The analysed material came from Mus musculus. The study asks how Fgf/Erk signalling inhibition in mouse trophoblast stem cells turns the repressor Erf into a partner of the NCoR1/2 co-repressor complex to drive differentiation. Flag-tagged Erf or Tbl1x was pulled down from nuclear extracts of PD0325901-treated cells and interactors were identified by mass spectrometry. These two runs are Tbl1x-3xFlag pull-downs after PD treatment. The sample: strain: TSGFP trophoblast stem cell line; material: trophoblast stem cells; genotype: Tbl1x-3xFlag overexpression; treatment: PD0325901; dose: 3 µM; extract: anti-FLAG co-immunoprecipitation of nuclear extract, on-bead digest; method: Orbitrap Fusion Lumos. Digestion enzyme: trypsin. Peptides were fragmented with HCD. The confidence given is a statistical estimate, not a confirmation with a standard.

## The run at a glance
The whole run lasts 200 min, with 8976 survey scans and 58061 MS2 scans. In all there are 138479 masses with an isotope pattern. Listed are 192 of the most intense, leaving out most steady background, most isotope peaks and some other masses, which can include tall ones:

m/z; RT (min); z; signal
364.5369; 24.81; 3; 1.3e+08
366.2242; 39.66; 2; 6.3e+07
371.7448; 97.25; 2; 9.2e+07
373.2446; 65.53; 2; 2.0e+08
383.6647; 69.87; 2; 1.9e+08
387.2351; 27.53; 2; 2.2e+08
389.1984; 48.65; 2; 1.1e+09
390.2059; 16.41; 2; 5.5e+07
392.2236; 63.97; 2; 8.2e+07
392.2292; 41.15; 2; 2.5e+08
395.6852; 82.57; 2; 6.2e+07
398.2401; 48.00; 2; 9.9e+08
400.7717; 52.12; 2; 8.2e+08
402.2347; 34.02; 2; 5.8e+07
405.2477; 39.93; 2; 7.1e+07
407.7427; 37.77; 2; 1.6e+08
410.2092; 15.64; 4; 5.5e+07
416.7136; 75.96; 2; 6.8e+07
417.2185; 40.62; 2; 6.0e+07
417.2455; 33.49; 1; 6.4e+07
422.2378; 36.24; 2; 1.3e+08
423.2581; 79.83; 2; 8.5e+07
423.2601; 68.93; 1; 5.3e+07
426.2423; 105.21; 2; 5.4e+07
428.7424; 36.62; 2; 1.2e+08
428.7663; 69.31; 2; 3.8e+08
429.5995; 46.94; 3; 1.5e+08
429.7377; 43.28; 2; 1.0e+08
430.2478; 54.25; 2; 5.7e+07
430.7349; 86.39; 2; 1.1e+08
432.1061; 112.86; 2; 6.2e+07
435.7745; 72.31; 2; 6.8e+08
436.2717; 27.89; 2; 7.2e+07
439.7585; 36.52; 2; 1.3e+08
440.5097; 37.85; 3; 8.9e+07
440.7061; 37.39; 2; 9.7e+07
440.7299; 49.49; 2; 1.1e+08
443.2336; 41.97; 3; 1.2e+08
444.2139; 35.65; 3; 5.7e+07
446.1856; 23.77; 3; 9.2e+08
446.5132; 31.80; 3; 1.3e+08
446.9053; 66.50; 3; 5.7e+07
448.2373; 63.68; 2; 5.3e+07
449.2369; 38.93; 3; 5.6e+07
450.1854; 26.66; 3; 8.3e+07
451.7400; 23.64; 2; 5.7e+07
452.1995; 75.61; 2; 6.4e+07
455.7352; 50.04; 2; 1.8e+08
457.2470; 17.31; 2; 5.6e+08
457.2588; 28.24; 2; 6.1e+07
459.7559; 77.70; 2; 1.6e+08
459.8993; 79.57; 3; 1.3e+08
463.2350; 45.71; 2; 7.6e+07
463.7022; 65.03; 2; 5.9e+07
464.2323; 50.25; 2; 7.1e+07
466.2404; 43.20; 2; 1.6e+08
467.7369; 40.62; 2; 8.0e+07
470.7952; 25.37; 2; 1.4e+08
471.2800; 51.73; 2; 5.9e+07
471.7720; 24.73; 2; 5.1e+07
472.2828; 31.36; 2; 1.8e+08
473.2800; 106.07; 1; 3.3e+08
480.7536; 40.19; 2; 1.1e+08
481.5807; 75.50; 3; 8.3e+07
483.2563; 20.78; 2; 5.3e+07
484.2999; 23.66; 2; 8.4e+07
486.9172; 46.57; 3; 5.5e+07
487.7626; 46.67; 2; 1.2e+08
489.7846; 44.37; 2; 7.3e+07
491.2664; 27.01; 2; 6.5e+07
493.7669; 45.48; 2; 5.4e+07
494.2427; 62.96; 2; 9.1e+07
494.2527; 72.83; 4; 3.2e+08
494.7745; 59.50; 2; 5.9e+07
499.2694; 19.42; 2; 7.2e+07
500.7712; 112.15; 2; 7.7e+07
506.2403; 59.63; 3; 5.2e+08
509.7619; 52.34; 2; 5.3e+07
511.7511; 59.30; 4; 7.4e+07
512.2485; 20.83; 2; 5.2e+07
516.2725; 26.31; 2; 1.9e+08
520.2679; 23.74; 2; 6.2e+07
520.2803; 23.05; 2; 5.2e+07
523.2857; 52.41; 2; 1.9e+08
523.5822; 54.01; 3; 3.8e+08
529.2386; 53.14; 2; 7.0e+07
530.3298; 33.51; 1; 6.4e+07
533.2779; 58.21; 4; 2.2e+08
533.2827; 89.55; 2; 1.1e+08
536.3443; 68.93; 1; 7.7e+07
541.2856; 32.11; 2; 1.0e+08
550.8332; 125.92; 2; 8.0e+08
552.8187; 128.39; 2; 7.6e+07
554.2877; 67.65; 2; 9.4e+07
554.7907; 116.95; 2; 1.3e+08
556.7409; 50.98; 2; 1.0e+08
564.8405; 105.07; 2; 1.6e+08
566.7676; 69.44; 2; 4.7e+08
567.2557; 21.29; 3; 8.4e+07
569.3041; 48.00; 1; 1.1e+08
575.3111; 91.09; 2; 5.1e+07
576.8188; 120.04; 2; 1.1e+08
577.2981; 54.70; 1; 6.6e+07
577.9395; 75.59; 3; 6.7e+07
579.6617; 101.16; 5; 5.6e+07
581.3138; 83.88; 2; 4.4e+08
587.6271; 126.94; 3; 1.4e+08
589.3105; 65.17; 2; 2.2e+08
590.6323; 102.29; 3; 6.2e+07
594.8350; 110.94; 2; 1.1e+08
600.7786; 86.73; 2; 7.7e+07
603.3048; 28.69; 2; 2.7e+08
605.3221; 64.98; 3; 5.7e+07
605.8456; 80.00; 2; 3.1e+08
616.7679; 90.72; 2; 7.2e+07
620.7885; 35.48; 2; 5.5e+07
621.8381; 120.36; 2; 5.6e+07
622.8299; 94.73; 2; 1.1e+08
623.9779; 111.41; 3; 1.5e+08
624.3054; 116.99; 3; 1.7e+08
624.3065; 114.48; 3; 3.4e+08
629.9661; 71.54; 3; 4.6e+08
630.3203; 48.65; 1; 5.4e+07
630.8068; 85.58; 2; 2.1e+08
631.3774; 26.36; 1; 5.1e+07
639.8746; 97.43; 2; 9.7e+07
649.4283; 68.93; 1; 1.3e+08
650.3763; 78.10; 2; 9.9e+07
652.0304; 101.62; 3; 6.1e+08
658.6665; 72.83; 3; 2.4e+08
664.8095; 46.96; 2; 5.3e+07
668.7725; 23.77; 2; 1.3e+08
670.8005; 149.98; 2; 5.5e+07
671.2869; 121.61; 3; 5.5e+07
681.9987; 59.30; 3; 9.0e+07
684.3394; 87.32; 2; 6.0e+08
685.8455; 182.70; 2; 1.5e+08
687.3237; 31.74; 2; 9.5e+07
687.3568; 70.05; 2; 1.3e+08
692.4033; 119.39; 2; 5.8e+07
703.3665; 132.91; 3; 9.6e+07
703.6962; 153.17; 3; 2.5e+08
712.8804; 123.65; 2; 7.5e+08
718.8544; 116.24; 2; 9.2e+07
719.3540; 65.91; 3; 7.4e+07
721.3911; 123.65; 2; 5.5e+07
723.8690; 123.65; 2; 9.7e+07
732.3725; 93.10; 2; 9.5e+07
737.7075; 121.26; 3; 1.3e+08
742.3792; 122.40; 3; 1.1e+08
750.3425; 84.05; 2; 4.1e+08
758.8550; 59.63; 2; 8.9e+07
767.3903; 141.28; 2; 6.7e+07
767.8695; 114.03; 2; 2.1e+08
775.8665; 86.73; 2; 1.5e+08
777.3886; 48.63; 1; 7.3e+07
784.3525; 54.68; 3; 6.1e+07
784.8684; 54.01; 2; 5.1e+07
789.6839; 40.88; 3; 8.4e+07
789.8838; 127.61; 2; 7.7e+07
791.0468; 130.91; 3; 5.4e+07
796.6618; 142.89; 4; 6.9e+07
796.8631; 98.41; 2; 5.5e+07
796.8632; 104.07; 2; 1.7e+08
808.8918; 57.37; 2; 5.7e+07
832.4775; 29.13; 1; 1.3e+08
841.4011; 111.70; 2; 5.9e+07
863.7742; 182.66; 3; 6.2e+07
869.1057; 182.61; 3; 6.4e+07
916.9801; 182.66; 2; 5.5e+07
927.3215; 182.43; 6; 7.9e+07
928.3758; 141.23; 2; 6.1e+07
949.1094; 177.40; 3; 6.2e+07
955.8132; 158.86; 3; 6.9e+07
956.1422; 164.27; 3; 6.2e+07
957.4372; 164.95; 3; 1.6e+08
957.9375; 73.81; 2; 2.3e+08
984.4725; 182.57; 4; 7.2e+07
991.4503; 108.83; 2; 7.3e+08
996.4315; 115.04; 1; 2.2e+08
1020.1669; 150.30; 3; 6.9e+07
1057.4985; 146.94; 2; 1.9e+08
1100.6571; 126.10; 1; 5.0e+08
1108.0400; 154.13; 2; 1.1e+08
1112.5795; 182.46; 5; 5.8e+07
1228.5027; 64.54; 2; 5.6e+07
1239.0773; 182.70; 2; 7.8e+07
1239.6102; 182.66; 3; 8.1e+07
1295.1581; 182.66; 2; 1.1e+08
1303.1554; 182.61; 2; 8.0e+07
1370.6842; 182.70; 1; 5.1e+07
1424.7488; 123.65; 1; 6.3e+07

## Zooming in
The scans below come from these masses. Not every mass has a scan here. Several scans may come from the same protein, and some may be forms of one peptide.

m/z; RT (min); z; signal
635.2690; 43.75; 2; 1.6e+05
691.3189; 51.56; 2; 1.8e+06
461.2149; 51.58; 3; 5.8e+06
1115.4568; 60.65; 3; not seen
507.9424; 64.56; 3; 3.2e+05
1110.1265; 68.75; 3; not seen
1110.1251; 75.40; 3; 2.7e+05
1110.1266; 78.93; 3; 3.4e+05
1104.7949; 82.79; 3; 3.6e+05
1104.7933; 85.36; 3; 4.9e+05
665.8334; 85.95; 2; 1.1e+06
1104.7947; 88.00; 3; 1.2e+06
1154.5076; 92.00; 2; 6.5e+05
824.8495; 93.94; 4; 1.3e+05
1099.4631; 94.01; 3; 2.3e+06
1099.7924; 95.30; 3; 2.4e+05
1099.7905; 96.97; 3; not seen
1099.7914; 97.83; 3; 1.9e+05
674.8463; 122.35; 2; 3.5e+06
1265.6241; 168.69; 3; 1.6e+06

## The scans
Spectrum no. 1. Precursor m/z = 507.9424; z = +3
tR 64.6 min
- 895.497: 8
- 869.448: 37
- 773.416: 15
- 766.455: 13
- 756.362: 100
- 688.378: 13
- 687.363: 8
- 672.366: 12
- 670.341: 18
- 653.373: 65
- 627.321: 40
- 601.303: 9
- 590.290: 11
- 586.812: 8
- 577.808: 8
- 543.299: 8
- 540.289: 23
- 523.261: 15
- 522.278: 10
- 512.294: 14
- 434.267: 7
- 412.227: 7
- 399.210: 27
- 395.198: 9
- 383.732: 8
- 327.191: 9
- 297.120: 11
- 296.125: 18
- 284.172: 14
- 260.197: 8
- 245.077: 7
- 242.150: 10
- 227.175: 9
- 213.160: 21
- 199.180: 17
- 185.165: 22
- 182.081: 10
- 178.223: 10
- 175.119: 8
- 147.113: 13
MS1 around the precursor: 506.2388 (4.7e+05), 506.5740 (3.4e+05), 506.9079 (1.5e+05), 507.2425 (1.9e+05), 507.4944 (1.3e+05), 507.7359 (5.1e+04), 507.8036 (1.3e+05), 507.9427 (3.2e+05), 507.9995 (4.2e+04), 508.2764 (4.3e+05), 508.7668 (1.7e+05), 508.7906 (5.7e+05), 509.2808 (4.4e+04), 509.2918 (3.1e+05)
Sequence: RQNLDEILQQHK
Reliability: confident
Fragment ions: y1 = 147.11 | int IL-CO = 199.18 | int IL = 227.18 | int LQ = 242.15 | int DE = 245.08 | y2 = 284.17 | y5++ = 327.19 | y6++ = 383.73 | b3 = 399.21 | y3 = 412.23 | b4 = 512.29 | y4-H2O = 522.28 | y4-NH3 = 523.26 | y4 = 540.29 | b5 = 627.32 | y5 = 653.37 | b6 = 756.36 | y6 = 766.46 | b7 = 869.45 | y7 = 895.50

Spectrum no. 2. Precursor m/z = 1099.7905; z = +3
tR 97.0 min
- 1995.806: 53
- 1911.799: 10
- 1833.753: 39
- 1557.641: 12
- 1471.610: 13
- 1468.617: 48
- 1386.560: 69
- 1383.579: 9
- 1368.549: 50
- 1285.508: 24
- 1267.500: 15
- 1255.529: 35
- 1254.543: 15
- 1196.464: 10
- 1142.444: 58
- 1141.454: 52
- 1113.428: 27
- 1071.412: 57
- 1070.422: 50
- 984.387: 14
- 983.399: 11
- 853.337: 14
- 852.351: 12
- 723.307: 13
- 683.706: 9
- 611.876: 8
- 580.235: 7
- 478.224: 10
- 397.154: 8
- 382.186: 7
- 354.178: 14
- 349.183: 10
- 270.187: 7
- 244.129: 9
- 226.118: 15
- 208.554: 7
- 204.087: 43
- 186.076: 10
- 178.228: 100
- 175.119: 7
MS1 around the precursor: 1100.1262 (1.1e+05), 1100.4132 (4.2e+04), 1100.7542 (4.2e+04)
Sequence: SMANEANHEETATPQQ(deam)SSELASMEMNESSR
Reliability: unlikely
Competing matches: SMANEANHEETATPQ(deam)QSSELASMEMNESSR [unlikely]
Fragment ions, assuming the first: y1 = 175.12 | int PQ = 226.12 | y3 = 349.18 | y4 = 478.22 | y6 = 723.31 | y7 = 852.35 | y8 = 983.40 | b9 = 984.39 | y9 = 1070.42 | b10 = 1113.43 | y10 = 1141.45 | b11-H2O = 1196.46 | y11 = 1254.54 | b12-H2O = 1267.50 | b12 = 1285.51 | b13-H2O = 1368.55 | y12 = 1383.58 | b13 = 1386.56 | y14 = 1557.64 | y17 = 1911.80 | y18-NH3 = 1995.81

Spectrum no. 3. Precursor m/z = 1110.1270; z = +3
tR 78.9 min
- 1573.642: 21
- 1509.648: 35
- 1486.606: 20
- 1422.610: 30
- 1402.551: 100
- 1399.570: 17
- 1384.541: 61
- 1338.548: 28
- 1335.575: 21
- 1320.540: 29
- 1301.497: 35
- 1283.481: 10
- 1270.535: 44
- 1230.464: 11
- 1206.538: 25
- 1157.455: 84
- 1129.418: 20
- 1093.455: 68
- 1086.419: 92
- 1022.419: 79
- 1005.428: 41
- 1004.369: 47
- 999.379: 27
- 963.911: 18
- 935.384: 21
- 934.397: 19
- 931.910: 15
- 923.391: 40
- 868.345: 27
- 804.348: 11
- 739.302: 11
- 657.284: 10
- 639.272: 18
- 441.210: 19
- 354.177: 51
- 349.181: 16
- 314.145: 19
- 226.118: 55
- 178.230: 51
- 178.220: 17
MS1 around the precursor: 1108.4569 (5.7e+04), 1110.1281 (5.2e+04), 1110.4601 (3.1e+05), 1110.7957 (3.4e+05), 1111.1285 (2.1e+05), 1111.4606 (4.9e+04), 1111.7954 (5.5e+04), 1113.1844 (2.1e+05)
Sequence: SM(ox)ANEANHEETATPQQSSELASMEM(ox)NESSR
Reliability: probable
Fragment ions: int PQ = 226.12 | y3 = 349.18 | int PQQ = 354.18 | int PQQS = 441.21 | int PQQSSE = 657.28 | y6 = 739.30 | y7-CH4SO = 804.35 | y7 = 868.35 | y17-CH4SO++ = 931.91 | y8-CH4SO = 935.38 | y17++ = 963.91 | y8 = 999.38 | y18-H2O++ = 1005.43 | y9-CH4SO = 1022.42 | y9 = 1086.42 | y10-CH4SO = 1093.46 | b10 = 1129.42 | y10 = 1157.46 | y11-CH4SO = 1206.54 | b11 = 1230.46 | y11 = 1270.54 | b12-H2O = 1283.48 | b12 = 1301.50 | y12-CH4SO = 1335.58 | b13-CH4SO = 1338.55 | b13-H2O = 1384.54 | y12 = 1399.57 | b13 = 1402.55 | y13-CH4SO = 1422.61 | y13 = 1486.61 | y14-CH4SO = 1509.65 | y14 = 1573.64

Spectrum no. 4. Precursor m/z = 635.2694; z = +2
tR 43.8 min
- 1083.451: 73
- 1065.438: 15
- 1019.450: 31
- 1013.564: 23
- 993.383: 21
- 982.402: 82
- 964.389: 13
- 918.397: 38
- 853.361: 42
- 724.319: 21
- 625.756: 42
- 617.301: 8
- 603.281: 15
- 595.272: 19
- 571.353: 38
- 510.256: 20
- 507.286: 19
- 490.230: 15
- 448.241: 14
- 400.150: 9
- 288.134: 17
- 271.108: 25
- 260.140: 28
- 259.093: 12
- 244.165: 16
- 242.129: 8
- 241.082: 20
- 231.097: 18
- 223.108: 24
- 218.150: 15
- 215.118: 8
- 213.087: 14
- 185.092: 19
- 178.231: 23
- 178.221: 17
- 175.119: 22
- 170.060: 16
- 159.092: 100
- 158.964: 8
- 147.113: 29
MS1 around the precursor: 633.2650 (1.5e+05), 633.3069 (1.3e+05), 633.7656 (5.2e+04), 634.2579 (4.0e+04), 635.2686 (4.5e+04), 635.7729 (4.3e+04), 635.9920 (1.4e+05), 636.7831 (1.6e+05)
Sequence: WTEEEM(ox)ETAK
Reliability: confident
Fragment ions: y1 = 147.11 | W immonium = 159.09 | int TE-H2O = 213.09 | y2 = 218.15 | int TE = 231.10 | int EE-H2O = 241.08 | int EE = 259.09 | a2 = 260.14 | b2 = 288.13 | y4 = 448.24 | y5 = 595.27 | y6 = 724.32 | y7 = 853.36 | y8-H2O = 964.39 | y8 = 982.40 | y9-CH4SO = 1019.45 | y9-H2O = 1065.44 | y9 = 1083.45

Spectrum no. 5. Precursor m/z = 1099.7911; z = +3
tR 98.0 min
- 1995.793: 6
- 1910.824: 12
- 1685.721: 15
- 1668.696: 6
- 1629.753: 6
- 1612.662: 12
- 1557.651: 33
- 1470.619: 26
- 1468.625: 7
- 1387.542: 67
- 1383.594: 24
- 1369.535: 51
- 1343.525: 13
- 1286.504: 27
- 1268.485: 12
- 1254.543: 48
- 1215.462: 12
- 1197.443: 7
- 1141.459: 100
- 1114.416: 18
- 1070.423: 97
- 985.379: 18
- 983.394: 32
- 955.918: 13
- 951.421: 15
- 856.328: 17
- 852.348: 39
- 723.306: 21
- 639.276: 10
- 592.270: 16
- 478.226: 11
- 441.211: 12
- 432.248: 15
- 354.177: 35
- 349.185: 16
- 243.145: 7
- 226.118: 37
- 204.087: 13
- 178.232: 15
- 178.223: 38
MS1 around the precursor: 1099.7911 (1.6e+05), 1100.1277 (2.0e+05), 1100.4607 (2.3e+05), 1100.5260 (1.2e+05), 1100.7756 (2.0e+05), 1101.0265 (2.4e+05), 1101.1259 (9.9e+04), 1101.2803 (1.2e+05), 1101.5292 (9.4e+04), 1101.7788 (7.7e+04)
Sequence: SMAN(deam)EANHEETATPQQSSELASMEMNESSR
Reliability: possible
Competing matches: SMANEAN(deam)HEETATPQQSSELASMEMNESSR [possible]
Fragment ions, assuming the first: int PQ = 226.12 | y3 = 349.19 | int PQQ = 354.18 | int PQQS = 441.21 | y4 = 478.23 | y5 = 592.27 | y6 = 723.31 | y7 = 852.35 | b8 = 856.33 | y17++ = 955.92 | y8 = 983.39 | b9 = 985.38 | y9 = 1070.42 | b10 = 1114.42 | y10 = 1141.46 | b11-H2O = 1197.44 | b11 = 1215.46 | y11 = 1254.54 | b12-H2O = 1268.49 | b12 = 1286.50 | b13-H2O = 1369.54 | y12 = 1383.59 | b13 = 1387.54 | y13 = 1470.62 | y14 = 1557.65 | b15 = 1612.66 | y15-NH3 = 1668.70 | y15 = 1685.72 | y17 = 1910.82

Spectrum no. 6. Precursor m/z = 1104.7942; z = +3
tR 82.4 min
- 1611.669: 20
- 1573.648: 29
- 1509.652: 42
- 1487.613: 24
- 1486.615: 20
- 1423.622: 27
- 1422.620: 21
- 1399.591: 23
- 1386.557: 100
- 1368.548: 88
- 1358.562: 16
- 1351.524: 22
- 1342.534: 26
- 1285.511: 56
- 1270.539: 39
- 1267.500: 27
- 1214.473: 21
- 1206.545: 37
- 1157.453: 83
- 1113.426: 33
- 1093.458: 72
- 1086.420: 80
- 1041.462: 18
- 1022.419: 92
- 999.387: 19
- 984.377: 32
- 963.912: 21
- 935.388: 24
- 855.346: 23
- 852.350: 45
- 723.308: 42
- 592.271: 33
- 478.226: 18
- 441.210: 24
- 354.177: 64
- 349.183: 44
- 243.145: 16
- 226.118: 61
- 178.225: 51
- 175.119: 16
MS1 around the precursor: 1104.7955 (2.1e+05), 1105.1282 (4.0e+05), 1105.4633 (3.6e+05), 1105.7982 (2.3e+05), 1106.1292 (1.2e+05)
Relative to scan 3, this peptide measures about 16.00 Da lighter. Recurring here: scan 3's y8, y9, y10, y11, y12, y13, y14 and y17++. Moved by the same mass: that scan's b10 to 1113.43, b11 to 1214.47, b12 to 1285.51, b13 to 1386.56, y6 to 723.31.
Sequence: SMANEANHEETATPQQSSELASM(ox)EMNESSR
Reliability: confident
Fragment ions: y1 = 175.12 | int PQ = 226.12 | y3 = 349.18 | int PQQ = 354.18 | int PQQS = 441.21 | y4 = 478.23 | y5 = 592.27 | y6 = 723.31 | y7 = 852.35 | b8 = 855.35 | y8-CH4SO = 935.39 | y17++ = 963.91 | b9 = 984.38 | y8 = 999.39 | y9-CH4SO = 1022.42 | y9 = 1086.42 | y10-CH4SO = 1093.46 | b10 = 1113.43 | y10 = 1157.45 | y11-CH4SO = 1206.55 | b11 = 1214.47 | b12-H2O = 1267.50 | y11 = 1270.54 | b12 = 1285.51 | a13 = 1358.56 | b13-H2O = 1368.55 | b13 = 1386.56 | y12 = 1399.59 | y13-CH4SO = 1422.62 | y13-CH4SO isotope = 1423.62 | y13 = 1486.62 | y13 isotope = 1487.61 | y14-CH4SO = 1509.65 | y14 = 1573.65 | b15 = 1611.67

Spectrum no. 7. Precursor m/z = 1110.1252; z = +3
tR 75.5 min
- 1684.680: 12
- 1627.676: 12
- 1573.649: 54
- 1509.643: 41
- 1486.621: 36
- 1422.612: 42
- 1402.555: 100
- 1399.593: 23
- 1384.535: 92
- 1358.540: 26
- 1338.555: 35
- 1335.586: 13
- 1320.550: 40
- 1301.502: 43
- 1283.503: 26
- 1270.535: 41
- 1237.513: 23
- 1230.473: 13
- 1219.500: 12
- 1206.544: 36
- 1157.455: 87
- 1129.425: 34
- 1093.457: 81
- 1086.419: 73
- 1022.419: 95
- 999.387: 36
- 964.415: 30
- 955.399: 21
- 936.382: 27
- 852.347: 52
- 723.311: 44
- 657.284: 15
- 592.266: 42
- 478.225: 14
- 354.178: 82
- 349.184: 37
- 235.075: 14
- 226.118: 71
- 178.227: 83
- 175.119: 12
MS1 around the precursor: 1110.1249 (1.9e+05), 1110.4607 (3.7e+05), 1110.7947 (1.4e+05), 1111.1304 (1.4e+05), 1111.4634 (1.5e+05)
The same precursor as scan 3, but 3 min earlier. A modification may sit on another residue here, which would move the fragments between the two sites. Shared peaks include that scan's y3, y8, y9, y10, y11, y12, y13 and y14.
Sequence: SM(ox)ANEANHEETATPQQSSELASM(ox)EMNESSR
Reliability: confident
Fragment ions: y1 = 175.12 | int PQ = 226.12 | b2 = 235.08 | y3 = 349.18 | int PQQ = 354.18 | y4 = 478.23 | y5 = 592.27 | int PQQSSE = 657.28 | y6 = 723.31 | y7 = 852.35 | b9-CH4SO = 936.38 | y17-NH3++ = 955.40 | y8 = 999.39 | y9-CH4SO = 1022.42 | y9 = 1086.42 | y10-CH4SO = 1093.46 | b10 = 1129.43 | y10 = 1157.46 | y11-CH4SO = 1206.54 | b11 = 1230.47 | b12-CH4SO = 1237.51 | y11 = 1270.54 | b12-H2O = 1283.50 | b12 = 1301.50 | y12-CH4SO = 1335.59 | b13-CH4SO = 1338.56 | b13-H2O = 1384.54 | y12 = 1399.59 | b13 = 1402.56 | y13-CH4SO = 1422.61 | y13 = 1486.62 | y14-CH4SO = 1509.64 | y14 = 1573.65 | b15 = 1627.68 | y15-NH3 = 1684.68

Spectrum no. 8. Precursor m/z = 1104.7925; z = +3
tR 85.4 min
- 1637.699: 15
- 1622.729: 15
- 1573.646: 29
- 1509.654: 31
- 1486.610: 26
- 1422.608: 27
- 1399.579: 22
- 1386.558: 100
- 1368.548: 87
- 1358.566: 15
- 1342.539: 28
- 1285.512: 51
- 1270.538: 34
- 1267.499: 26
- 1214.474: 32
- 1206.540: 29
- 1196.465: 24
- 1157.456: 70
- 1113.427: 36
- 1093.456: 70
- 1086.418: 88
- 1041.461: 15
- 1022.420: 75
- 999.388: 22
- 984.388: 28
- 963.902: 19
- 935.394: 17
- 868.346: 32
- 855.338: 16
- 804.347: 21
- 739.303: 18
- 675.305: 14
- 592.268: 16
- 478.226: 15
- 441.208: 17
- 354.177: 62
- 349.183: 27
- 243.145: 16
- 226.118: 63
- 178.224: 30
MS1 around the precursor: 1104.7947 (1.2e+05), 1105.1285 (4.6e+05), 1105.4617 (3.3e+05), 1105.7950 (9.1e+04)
Same precursor as scan 6, but 3 min later. A modification may sit on another residue here, which would move the fragments between the two sites. The peaks in common include that scan's y5, y8, y9, y10, y11, y12, y13 and y14.
Sequence: SMANEANHEETATPQQSSELASMEM(ox)NESSR
Reliability: confident
Fragment ions: int PQ = 226.12 | y3 = 349.18 | int PQQ = 354.18 | int PQQS = 441.21 | y4 = 478.23 | y5 = 592.27 | y6-CH4SO = 675.31 | y6 = 739.30 | y7-CH4SO = 804.35 | b8 = 855.34 | y7 = 868.35 | y8-CH4SO = 935.39 | b9 = 984.39 | y8 = 999.39 | y9-CH4SO = 1022.42 | y9 = 1086.42 | y10-CH4SO = 1093.46 | b10 = 1113.43 | y10 = 1157.46 | b11-H2O = 1196.47 | y11-CH4SO = 1206.54 | b11 = 1214.47 | b12-H2O = 1267.50 | y11 = 1270.54 | b12 = 1285.51 | a13 = 1358.57 | b13-H2O = 1368.55 | b13 = 1386.56 | y12 = 1399.58 | y13-CH4SO = 1422.61 | y13 = 1486.61 | y14-CH4SO = 1509.65 | y14 = 1573.65 | y15-CH4SO = 1637.70

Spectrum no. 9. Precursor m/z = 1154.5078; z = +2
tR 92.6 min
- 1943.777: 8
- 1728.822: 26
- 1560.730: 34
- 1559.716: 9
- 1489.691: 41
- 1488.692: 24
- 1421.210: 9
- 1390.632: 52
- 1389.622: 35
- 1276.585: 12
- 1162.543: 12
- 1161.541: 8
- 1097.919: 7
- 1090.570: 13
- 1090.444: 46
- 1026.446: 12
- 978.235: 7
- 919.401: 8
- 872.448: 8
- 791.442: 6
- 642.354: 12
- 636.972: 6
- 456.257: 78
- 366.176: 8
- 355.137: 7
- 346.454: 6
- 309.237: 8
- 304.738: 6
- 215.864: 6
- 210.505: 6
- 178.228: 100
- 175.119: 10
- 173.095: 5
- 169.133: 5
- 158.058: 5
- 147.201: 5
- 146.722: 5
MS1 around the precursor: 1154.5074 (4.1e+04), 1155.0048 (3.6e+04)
Sequence: VGEC(mmts)SGPAAVNNSSDTESVPSPR at M+2
Reliability: probable
Fragment ions: y1 = 175.12 | y4 = 456.26 | y6 = 642.35 | y8 = 872.45 | y11 = 1161.54 | y11 isotope = 1162.54 | y13 = 1389.62 | y13 isotope = 1390.63 | y14 = 1488.69 | y14 isotope = 1489.69 | y15 = 1559.72 | y15 isotope = 1560.73

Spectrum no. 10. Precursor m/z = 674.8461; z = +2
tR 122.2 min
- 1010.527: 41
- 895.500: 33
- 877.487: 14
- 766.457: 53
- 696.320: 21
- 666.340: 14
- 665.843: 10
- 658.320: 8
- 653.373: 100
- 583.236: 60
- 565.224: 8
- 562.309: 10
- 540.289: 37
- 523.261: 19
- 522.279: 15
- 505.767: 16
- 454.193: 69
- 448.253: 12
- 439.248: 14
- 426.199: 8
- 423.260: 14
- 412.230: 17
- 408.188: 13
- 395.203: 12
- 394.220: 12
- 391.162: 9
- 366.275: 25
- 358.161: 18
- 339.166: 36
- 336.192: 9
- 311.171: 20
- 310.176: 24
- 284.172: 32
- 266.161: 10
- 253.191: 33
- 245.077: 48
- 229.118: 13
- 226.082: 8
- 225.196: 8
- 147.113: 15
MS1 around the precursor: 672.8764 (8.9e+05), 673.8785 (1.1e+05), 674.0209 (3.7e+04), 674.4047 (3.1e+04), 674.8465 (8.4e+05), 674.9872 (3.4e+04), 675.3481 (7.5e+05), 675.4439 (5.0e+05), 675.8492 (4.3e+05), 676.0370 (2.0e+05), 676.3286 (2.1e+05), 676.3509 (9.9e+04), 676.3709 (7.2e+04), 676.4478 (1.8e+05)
Compared with scan 1, this peptide measures about 173.13 Da lighter. The peaks in common include scan 1's y1, y2, y3, y4, y5, y6 and y7. Shifted by that mass: that scan's b3 to 226.08 (b2 here), b4 to 339.17 (b3 here), b5 to 454.19 (b4 here), b6 to 583.24 (b5 here), b7 to 696.32 (b6 here).
Sequence: (pyro)-QNLDEILQQHK
Reliability: confident
Fragment ions: y1 = 147.11 | b2 = 226.08 | int LD = 229.12 | int DE = 245.08 | y2-H2O = 266.16 | y2 = 284.17 | a3 = 311.17 | b3 = 339.17 | int LDE = 358.16 | y3-H2O = 394.22 | y3-NH3 = 395.20 | y3 = 412.23 | a4 = 426.20 | y7-H2O++ = 439.25 | y7++ = 448.25 | b4 = 454.19 | y8++ = 505.77 | y4-H2O = 522.28 | y4-NH3 = 523.26 | y4 = 540.29 | y9++ = 562.31 | b5-H2O = 565.22 | b5 = 583.24 | y5 = 653.37 | precursor-H2O++ = 665.84 | precursor-NH3++ = 666.34 | b6 = 696.32 | y6 = 766.46 | y7-H2O = 877.49 | y7 = 895.50 | y8 = 1010.53

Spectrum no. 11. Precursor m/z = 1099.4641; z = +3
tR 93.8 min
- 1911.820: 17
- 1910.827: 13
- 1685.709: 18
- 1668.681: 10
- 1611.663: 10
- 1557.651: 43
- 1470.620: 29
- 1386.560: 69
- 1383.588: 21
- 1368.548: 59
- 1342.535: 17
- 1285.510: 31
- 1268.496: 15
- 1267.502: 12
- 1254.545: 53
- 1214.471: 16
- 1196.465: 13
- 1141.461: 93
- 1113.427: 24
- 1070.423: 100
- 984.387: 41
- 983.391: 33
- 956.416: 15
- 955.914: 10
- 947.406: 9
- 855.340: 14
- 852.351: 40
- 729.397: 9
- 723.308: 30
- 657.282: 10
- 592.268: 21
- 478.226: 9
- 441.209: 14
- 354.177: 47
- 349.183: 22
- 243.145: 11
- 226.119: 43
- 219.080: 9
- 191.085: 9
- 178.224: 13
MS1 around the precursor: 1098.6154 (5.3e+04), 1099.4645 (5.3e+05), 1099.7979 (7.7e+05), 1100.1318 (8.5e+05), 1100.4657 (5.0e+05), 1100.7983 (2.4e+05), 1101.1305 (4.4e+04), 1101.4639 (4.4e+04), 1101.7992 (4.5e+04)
Relative to scan 8, this peptide measures about 15.99 Da lighter. Shared peaks include that scan's b9, b10, b11, b12, b13, y3, y4 and y5. Shifted by that mass: that scan's y6 to 723.31, y7 to 852.35, y8 to 983.39, y9 to 1070.42, y10 to 1141.46.
Sequence: SMANEANHEETATPQQSSELASMEMNESSR
Reliability: confident
Fragment ions: a2 = 191.09 | b2 = 219.08 | int PQ = 226.12 | y3 = 349.18 | int PQQ = 354.18 | int PQQS = 441.21 | y4 = 478.23 | y5 = 592.27 | int PQQSSE = 657.28 | y6 = 723.31 | y7 = 852.35 | b8 = 855.34 | y17-NH3++ = 947.41 | y17++ = 955.91 | y17++ isotope = 956.42 | y8 = 983.39 | b9 = 984.39 | y9 = 1070.42 | b10 = 1113.43 | y10 = 1141.46 | b11-H2O = 1196.47 | b11 = 1214.47 | y11 = 1254.55 | b12-H2O = 1267.50 | b12-H2O isotope = 1268.50 | b12 = 1285.51 | b13-H2O = 1368.55 | y12 = 1383.59 | b13 = 1386.56 | y13 = 1470.62 | y14 = 1557.65 | b15 = 1611.66 | y15-NH3 = 1668.68 | y15 = 1685.71 | y17 = 1910.83 | y17 isotope = 1911.82

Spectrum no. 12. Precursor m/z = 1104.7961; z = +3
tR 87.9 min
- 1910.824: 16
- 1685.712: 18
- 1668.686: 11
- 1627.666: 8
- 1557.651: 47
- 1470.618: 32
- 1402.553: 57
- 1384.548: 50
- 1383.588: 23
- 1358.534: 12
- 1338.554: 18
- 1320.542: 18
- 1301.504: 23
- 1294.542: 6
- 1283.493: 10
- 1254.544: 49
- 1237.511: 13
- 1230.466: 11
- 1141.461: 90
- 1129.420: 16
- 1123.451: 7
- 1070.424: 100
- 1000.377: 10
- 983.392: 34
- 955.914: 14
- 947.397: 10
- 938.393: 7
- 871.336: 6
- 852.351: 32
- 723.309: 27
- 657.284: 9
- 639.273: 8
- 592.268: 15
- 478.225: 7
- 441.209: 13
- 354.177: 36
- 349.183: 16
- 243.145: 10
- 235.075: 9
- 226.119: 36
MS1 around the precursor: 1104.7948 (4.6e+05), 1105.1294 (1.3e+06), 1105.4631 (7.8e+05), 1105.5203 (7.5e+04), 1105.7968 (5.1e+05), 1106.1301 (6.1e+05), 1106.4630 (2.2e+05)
The same precursor as scan 6, but 6 min later. A modification may sit on another residue here, which would move the fragments between the two sites. Shared peaks include scan 6's y3, y4, y5, y6 and y7.
Sequence: SM(ox)ANEANHEETATPQQSSELASMEMNESSR
Reliability: confident
Fragment ions: int PQ = 226.12 | b2 = 235.08 | y3 = 349.18 | int PQQ = 354.18 | int PQQS = 441.21 | y4 = 478.23 | y5 = 592.27 | int PQQSSE = 657.28 | y6 = 723.31 | y7 = 852.35 | b8 = 871.34 | y17-NH3++ = 947.40 | y17++ = 955.91 | y8 = 983.39 | b9 = 1000.38 | y9 = 1070.42 | y10-H2O = 1123.45 | b10 = 1129.42 | y10 = 1141.46 | b11 = 1230.47 | y11-NH3 = 1237.51 | y11 = 1254.54 | b12-H2O = 1283.49 | b12 = 1301.50 | y24-NH3++ = 1338.55 | y12 = 1383.59 | b13-H2O = 1384.55 | b13 = 1402.55 | y13 = 1470.62 | y14 = 1557.65 | b15 = 1627.67 | y15-NH3 = 1668.69 | y15 = 1685.71 | y17 = 1910.82

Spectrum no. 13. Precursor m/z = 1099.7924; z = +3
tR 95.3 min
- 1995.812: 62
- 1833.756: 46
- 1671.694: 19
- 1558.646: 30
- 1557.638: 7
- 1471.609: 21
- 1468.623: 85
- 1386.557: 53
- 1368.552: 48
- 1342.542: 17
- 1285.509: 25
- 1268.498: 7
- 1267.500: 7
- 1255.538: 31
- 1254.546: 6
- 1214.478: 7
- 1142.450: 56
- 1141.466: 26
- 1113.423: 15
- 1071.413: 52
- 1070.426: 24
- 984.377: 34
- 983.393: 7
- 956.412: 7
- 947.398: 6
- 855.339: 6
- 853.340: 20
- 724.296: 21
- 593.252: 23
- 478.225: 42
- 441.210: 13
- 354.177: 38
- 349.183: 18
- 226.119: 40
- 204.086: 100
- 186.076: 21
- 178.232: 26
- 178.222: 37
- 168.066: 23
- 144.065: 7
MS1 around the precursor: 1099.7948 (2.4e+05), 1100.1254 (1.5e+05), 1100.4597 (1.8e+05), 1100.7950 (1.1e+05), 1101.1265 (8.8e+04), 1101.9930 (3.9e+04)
Relative to scan 11, the neutral mass is about 0.98 Da heavier. Shared peaks include that scan's b8, b9, b10, b11, b12, b13, y3 and y4. Moved by the same mass: that scan's y5 to 593.25, y6 to 724.30, y7 to 853.34, y9 to 1071.41, y10 to 1142.45.
Sequence: SMANEANHEETATPQQSSELASMEMN(deam)ESSR
Reliability: confident
Fragment ions: int PQ = 226.12 | y3 = 349.18 | int PQQ = 354.18 | int PQQS = 441.21 | y4 = 478.23 | y5 = 593.25 | y6 = 724.30 | y7 = 853.34 | b8 = 855.34 | y17-H2O++ = 947.40 | y17++ = 956.41 | b9 = 984.38 | y9 = 1071.41 | b10 = 1113.42 | y10 = 1142.45 | b11 = 1214.48 | y11 = 1255.54 | b12-H2O = 1267.50 | b12-NH3 = 1268.50 | b12 = 1285.51 | b13-H2O = 1368.55 | b13 = 1386.56 | y13 = 1471.61 | y14 = 1558.65 | y18-NH3 = 1995.81

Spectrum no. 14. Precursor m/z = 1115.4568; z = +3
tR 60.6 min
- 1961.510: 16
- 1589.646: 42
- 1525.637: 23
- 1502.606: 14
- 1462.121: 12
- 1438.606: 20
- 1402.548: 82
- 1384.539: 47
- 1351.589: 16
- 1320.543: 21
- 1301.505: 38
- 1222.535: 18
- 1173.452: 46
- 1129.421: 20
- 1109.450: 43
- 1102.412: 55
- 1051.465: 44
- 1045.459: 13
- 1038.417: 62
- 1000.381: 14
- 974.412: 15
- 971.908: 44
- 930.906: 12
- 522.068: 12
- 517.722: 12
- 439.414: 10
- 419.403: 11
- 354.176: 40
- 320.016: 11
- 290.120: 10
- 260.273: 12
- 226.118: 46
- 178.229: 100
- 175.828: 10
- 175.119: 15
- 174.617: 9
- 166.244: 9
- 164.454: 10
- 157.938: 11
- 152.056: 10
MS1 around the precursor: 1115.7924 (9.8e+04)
Sequence: SM(ox)ANEANHEETATPQQSSELASMEM(diox)NESSR
Reliability: unlikely
Competing matches: SM(ox)ANEANHEETATPQQSSELASM(diox)EMNESSR [unlikely]
Fragment ions, assuming the first: y1 = 175.12 | int PQ = 226.12 | int PQQ = 354.18 | y17++ = 971.91 | b9 = 1000.38 | y9 = 1102.41 | precursor-H2O+++ = 1109.45 | b10 = 1129.42 | y10 = 1173.45 | b12 = 1301.51 | b13-H2O = 1384.54 | b13 = 1402.55 | y13 = 1502.61 | y14 = 1589.65

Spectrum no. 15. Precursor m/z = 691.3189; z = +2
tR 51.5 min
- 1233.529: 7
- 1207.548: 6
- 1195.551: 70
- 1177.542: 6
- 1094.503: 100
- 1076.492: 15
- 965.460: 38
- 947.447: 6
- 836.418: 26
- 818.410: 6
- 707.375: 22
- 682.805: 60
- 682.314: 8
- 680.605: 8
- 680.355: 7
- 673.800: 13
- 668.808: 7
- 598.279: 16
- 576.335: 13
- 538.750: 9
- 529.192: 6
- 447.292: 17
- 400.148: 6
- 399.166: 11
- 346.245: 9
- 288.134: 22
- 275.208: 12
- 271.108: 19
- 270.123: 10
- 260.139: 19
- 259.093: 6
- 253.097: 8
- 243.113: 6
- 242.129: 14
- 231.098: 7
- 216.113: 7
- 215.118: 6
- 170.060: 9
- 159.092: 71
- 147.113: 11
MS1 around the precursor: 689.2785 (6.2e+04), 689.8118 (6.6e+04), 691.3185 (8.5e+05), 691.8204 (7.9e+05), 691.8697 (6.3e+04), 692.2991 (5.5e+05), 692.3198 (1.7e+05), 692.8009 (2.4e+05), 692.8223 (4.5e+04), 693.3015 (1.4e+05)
Relative to scan 4, the neutral mass is about 112.10 Da heavier. The peaks in common include scan 4's b2 and y1. Shifted by that mass: scan 4's y5 to 707.38 (y6 here), y6 to 836.42 (y7 here), y7 to 965.46 (y8 here), y8 to 1094.50 (y9 here), y9 to 1195.55 (y10 here).
Sequence: WTEEEMETAKK
Reliability: confident
Fragment ions: y1 = 147.11 | W immonium = 159.09 | int TE = 231.10 | int EE = 259.09 | a2 = 260.14 | b2-H2O = 270.12 | y2 = 275.21 | b2 = 288.13 | y3 = 346.25 | b3-H2O = 399.17 | y4 = 447.29 | y9-H2O++ = 538.75 | y5 = 576.34 | y10++ = 598.28 | precursor-H2O++ = 682.31 | precursor-NH3++ = 682.81 | y6 = 707.38 | y7-H2O = 818.41 | y7 = 836.42 | y8-H2O = 947.45 | y8 = 965.46 | y9-H2O = 1076.49 | y9 = 1094.50 | y10-H2O = 1177.54 | y10 = 1195.55

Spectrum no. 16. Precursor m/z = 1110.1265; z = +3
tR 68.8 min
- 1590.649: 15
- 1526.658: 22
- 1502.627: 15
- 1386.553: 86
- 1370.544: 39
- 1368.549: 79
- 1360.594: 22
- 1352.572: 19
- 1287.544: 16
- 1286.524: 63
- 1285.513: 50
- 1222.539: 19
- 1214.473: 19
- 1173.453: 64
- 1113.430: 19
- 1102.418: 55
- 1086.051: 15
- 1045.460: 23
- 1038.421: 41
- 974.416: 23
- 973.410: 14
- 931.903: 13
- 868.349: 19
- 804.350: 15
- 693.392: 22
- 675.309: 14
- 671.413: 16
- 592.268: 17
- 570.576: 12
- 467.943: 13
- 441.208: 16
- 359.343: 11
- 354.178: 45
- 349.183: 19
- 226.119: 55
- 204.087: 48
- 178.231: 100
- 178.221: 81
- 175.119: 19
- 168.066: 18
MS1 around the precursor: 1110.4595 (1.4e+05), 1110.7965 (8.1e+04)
Same precursor as scan 7, but 7 min earlier. A modification may sit on another residue here, which would move the fragments between the two sites. Recurring here: scan 7's y1, y3 and y5.
Sequence: SMANEANHEETATPQQSSELASM(ox)EM(ox)NESSR
Reliability: probable
Fragment ions: y1 = 175.12 | int PQ = 226.12 | y3 = 349.18 | int PQQ = 354.18 | int PQQS = 441.21 | y5 = 592.27 | y6-CH4SO = 675.31 | y7-CH4SO = 804.35 | y7 = 868.35 | y9-CH4SO = 1038.42 | y9 = 1102.42 | b10 = 1113.43 | y10 = 1173.45 | b11 = 1214.47 | y11-CH4SO = 1222.54 | b12 = 1285.51 | y11 = 1286.52 | b13-H2O = 1368.55 | b13 = 1386.55 | y13 = 1502.63

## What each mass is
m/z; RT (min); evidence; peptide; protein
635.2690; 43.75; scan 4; WTEEEM(ox)ETAK; Ncor2
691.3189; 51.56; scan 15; WTEEEMETAKK; Ncor2
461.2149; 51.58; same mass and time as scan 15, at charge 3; WTEEEMETAKK; Ncor2
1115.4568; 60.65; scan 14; SM(ox)ANEANHEETATPQQSSELASMEM(diox)NESSR (only a guess); Ncor2, if the peptide is right
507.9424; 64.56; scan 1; RQNLDEILQQHK; Ncor2
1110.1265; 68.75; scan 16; SMANEANHEETATPQQSSELASM(ox)EM(ox)NESSR; Ncor2
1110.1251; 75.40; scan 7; SM(ox)ANEANHEETATPQQSSELASM(ox)EMNESSR; Ncor2
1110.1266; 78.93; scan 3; SM(ox)ANEANHEETATPQQSSELASMEM(ox)NESSR; Ncor2
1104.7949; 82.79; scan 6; SMANEANHEETATPQQSSELASM(ox)EMNESSR; Ncor2
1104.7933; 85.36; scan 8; SMANEANHEETATPQQSSELASMEM(ox)NESSR; Ncor2
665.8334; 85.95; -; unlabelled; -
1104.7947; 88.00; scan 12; SM(ox)ANEANHEETATPQQSSELASMEMNESSR; Ncor2
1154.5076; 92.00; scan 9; VGEC(mmts)SGPAAVNNSSDTESVPSPR at M+2; Ncor2
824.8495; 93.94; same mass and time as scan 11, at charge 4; SMANEANHEETATPQQSSELASMEMNESSR; Ncor2
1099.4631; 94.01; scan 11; SMANEANHEETATPQQSSELASMEMNESSR; Ncor2
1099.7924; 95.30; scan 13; SMANEANHEETATPQQSSELASMEMN(deam)ESSR; Ncor2
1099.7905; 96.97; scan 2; SMANEANHEETATPQQ(deam)SSELASMEMNESSR (only a guess); Ncor2, if the peptide is right
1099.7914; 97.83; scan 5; SMAN(deam)EANHEETATPQQSSELASMEMNESSR (site uncertain); Ncor2
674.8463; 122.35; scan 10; (pyro)-QNLDEILQQHK; Ncor2
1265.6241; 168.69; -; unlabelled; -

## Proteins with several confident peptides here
- Scans 1, 3, 4, 5, 6, 7, 8, 9, 10, 11, 12, 13, 15 and 16: 6 peptides of Nuclear receptor corepressor 2 (Ncor2, Q9WU42). These scans cover residues 581-621, 655-666 and 730-752 of its 2472 residues. Scans 2 and 14 may belong here too.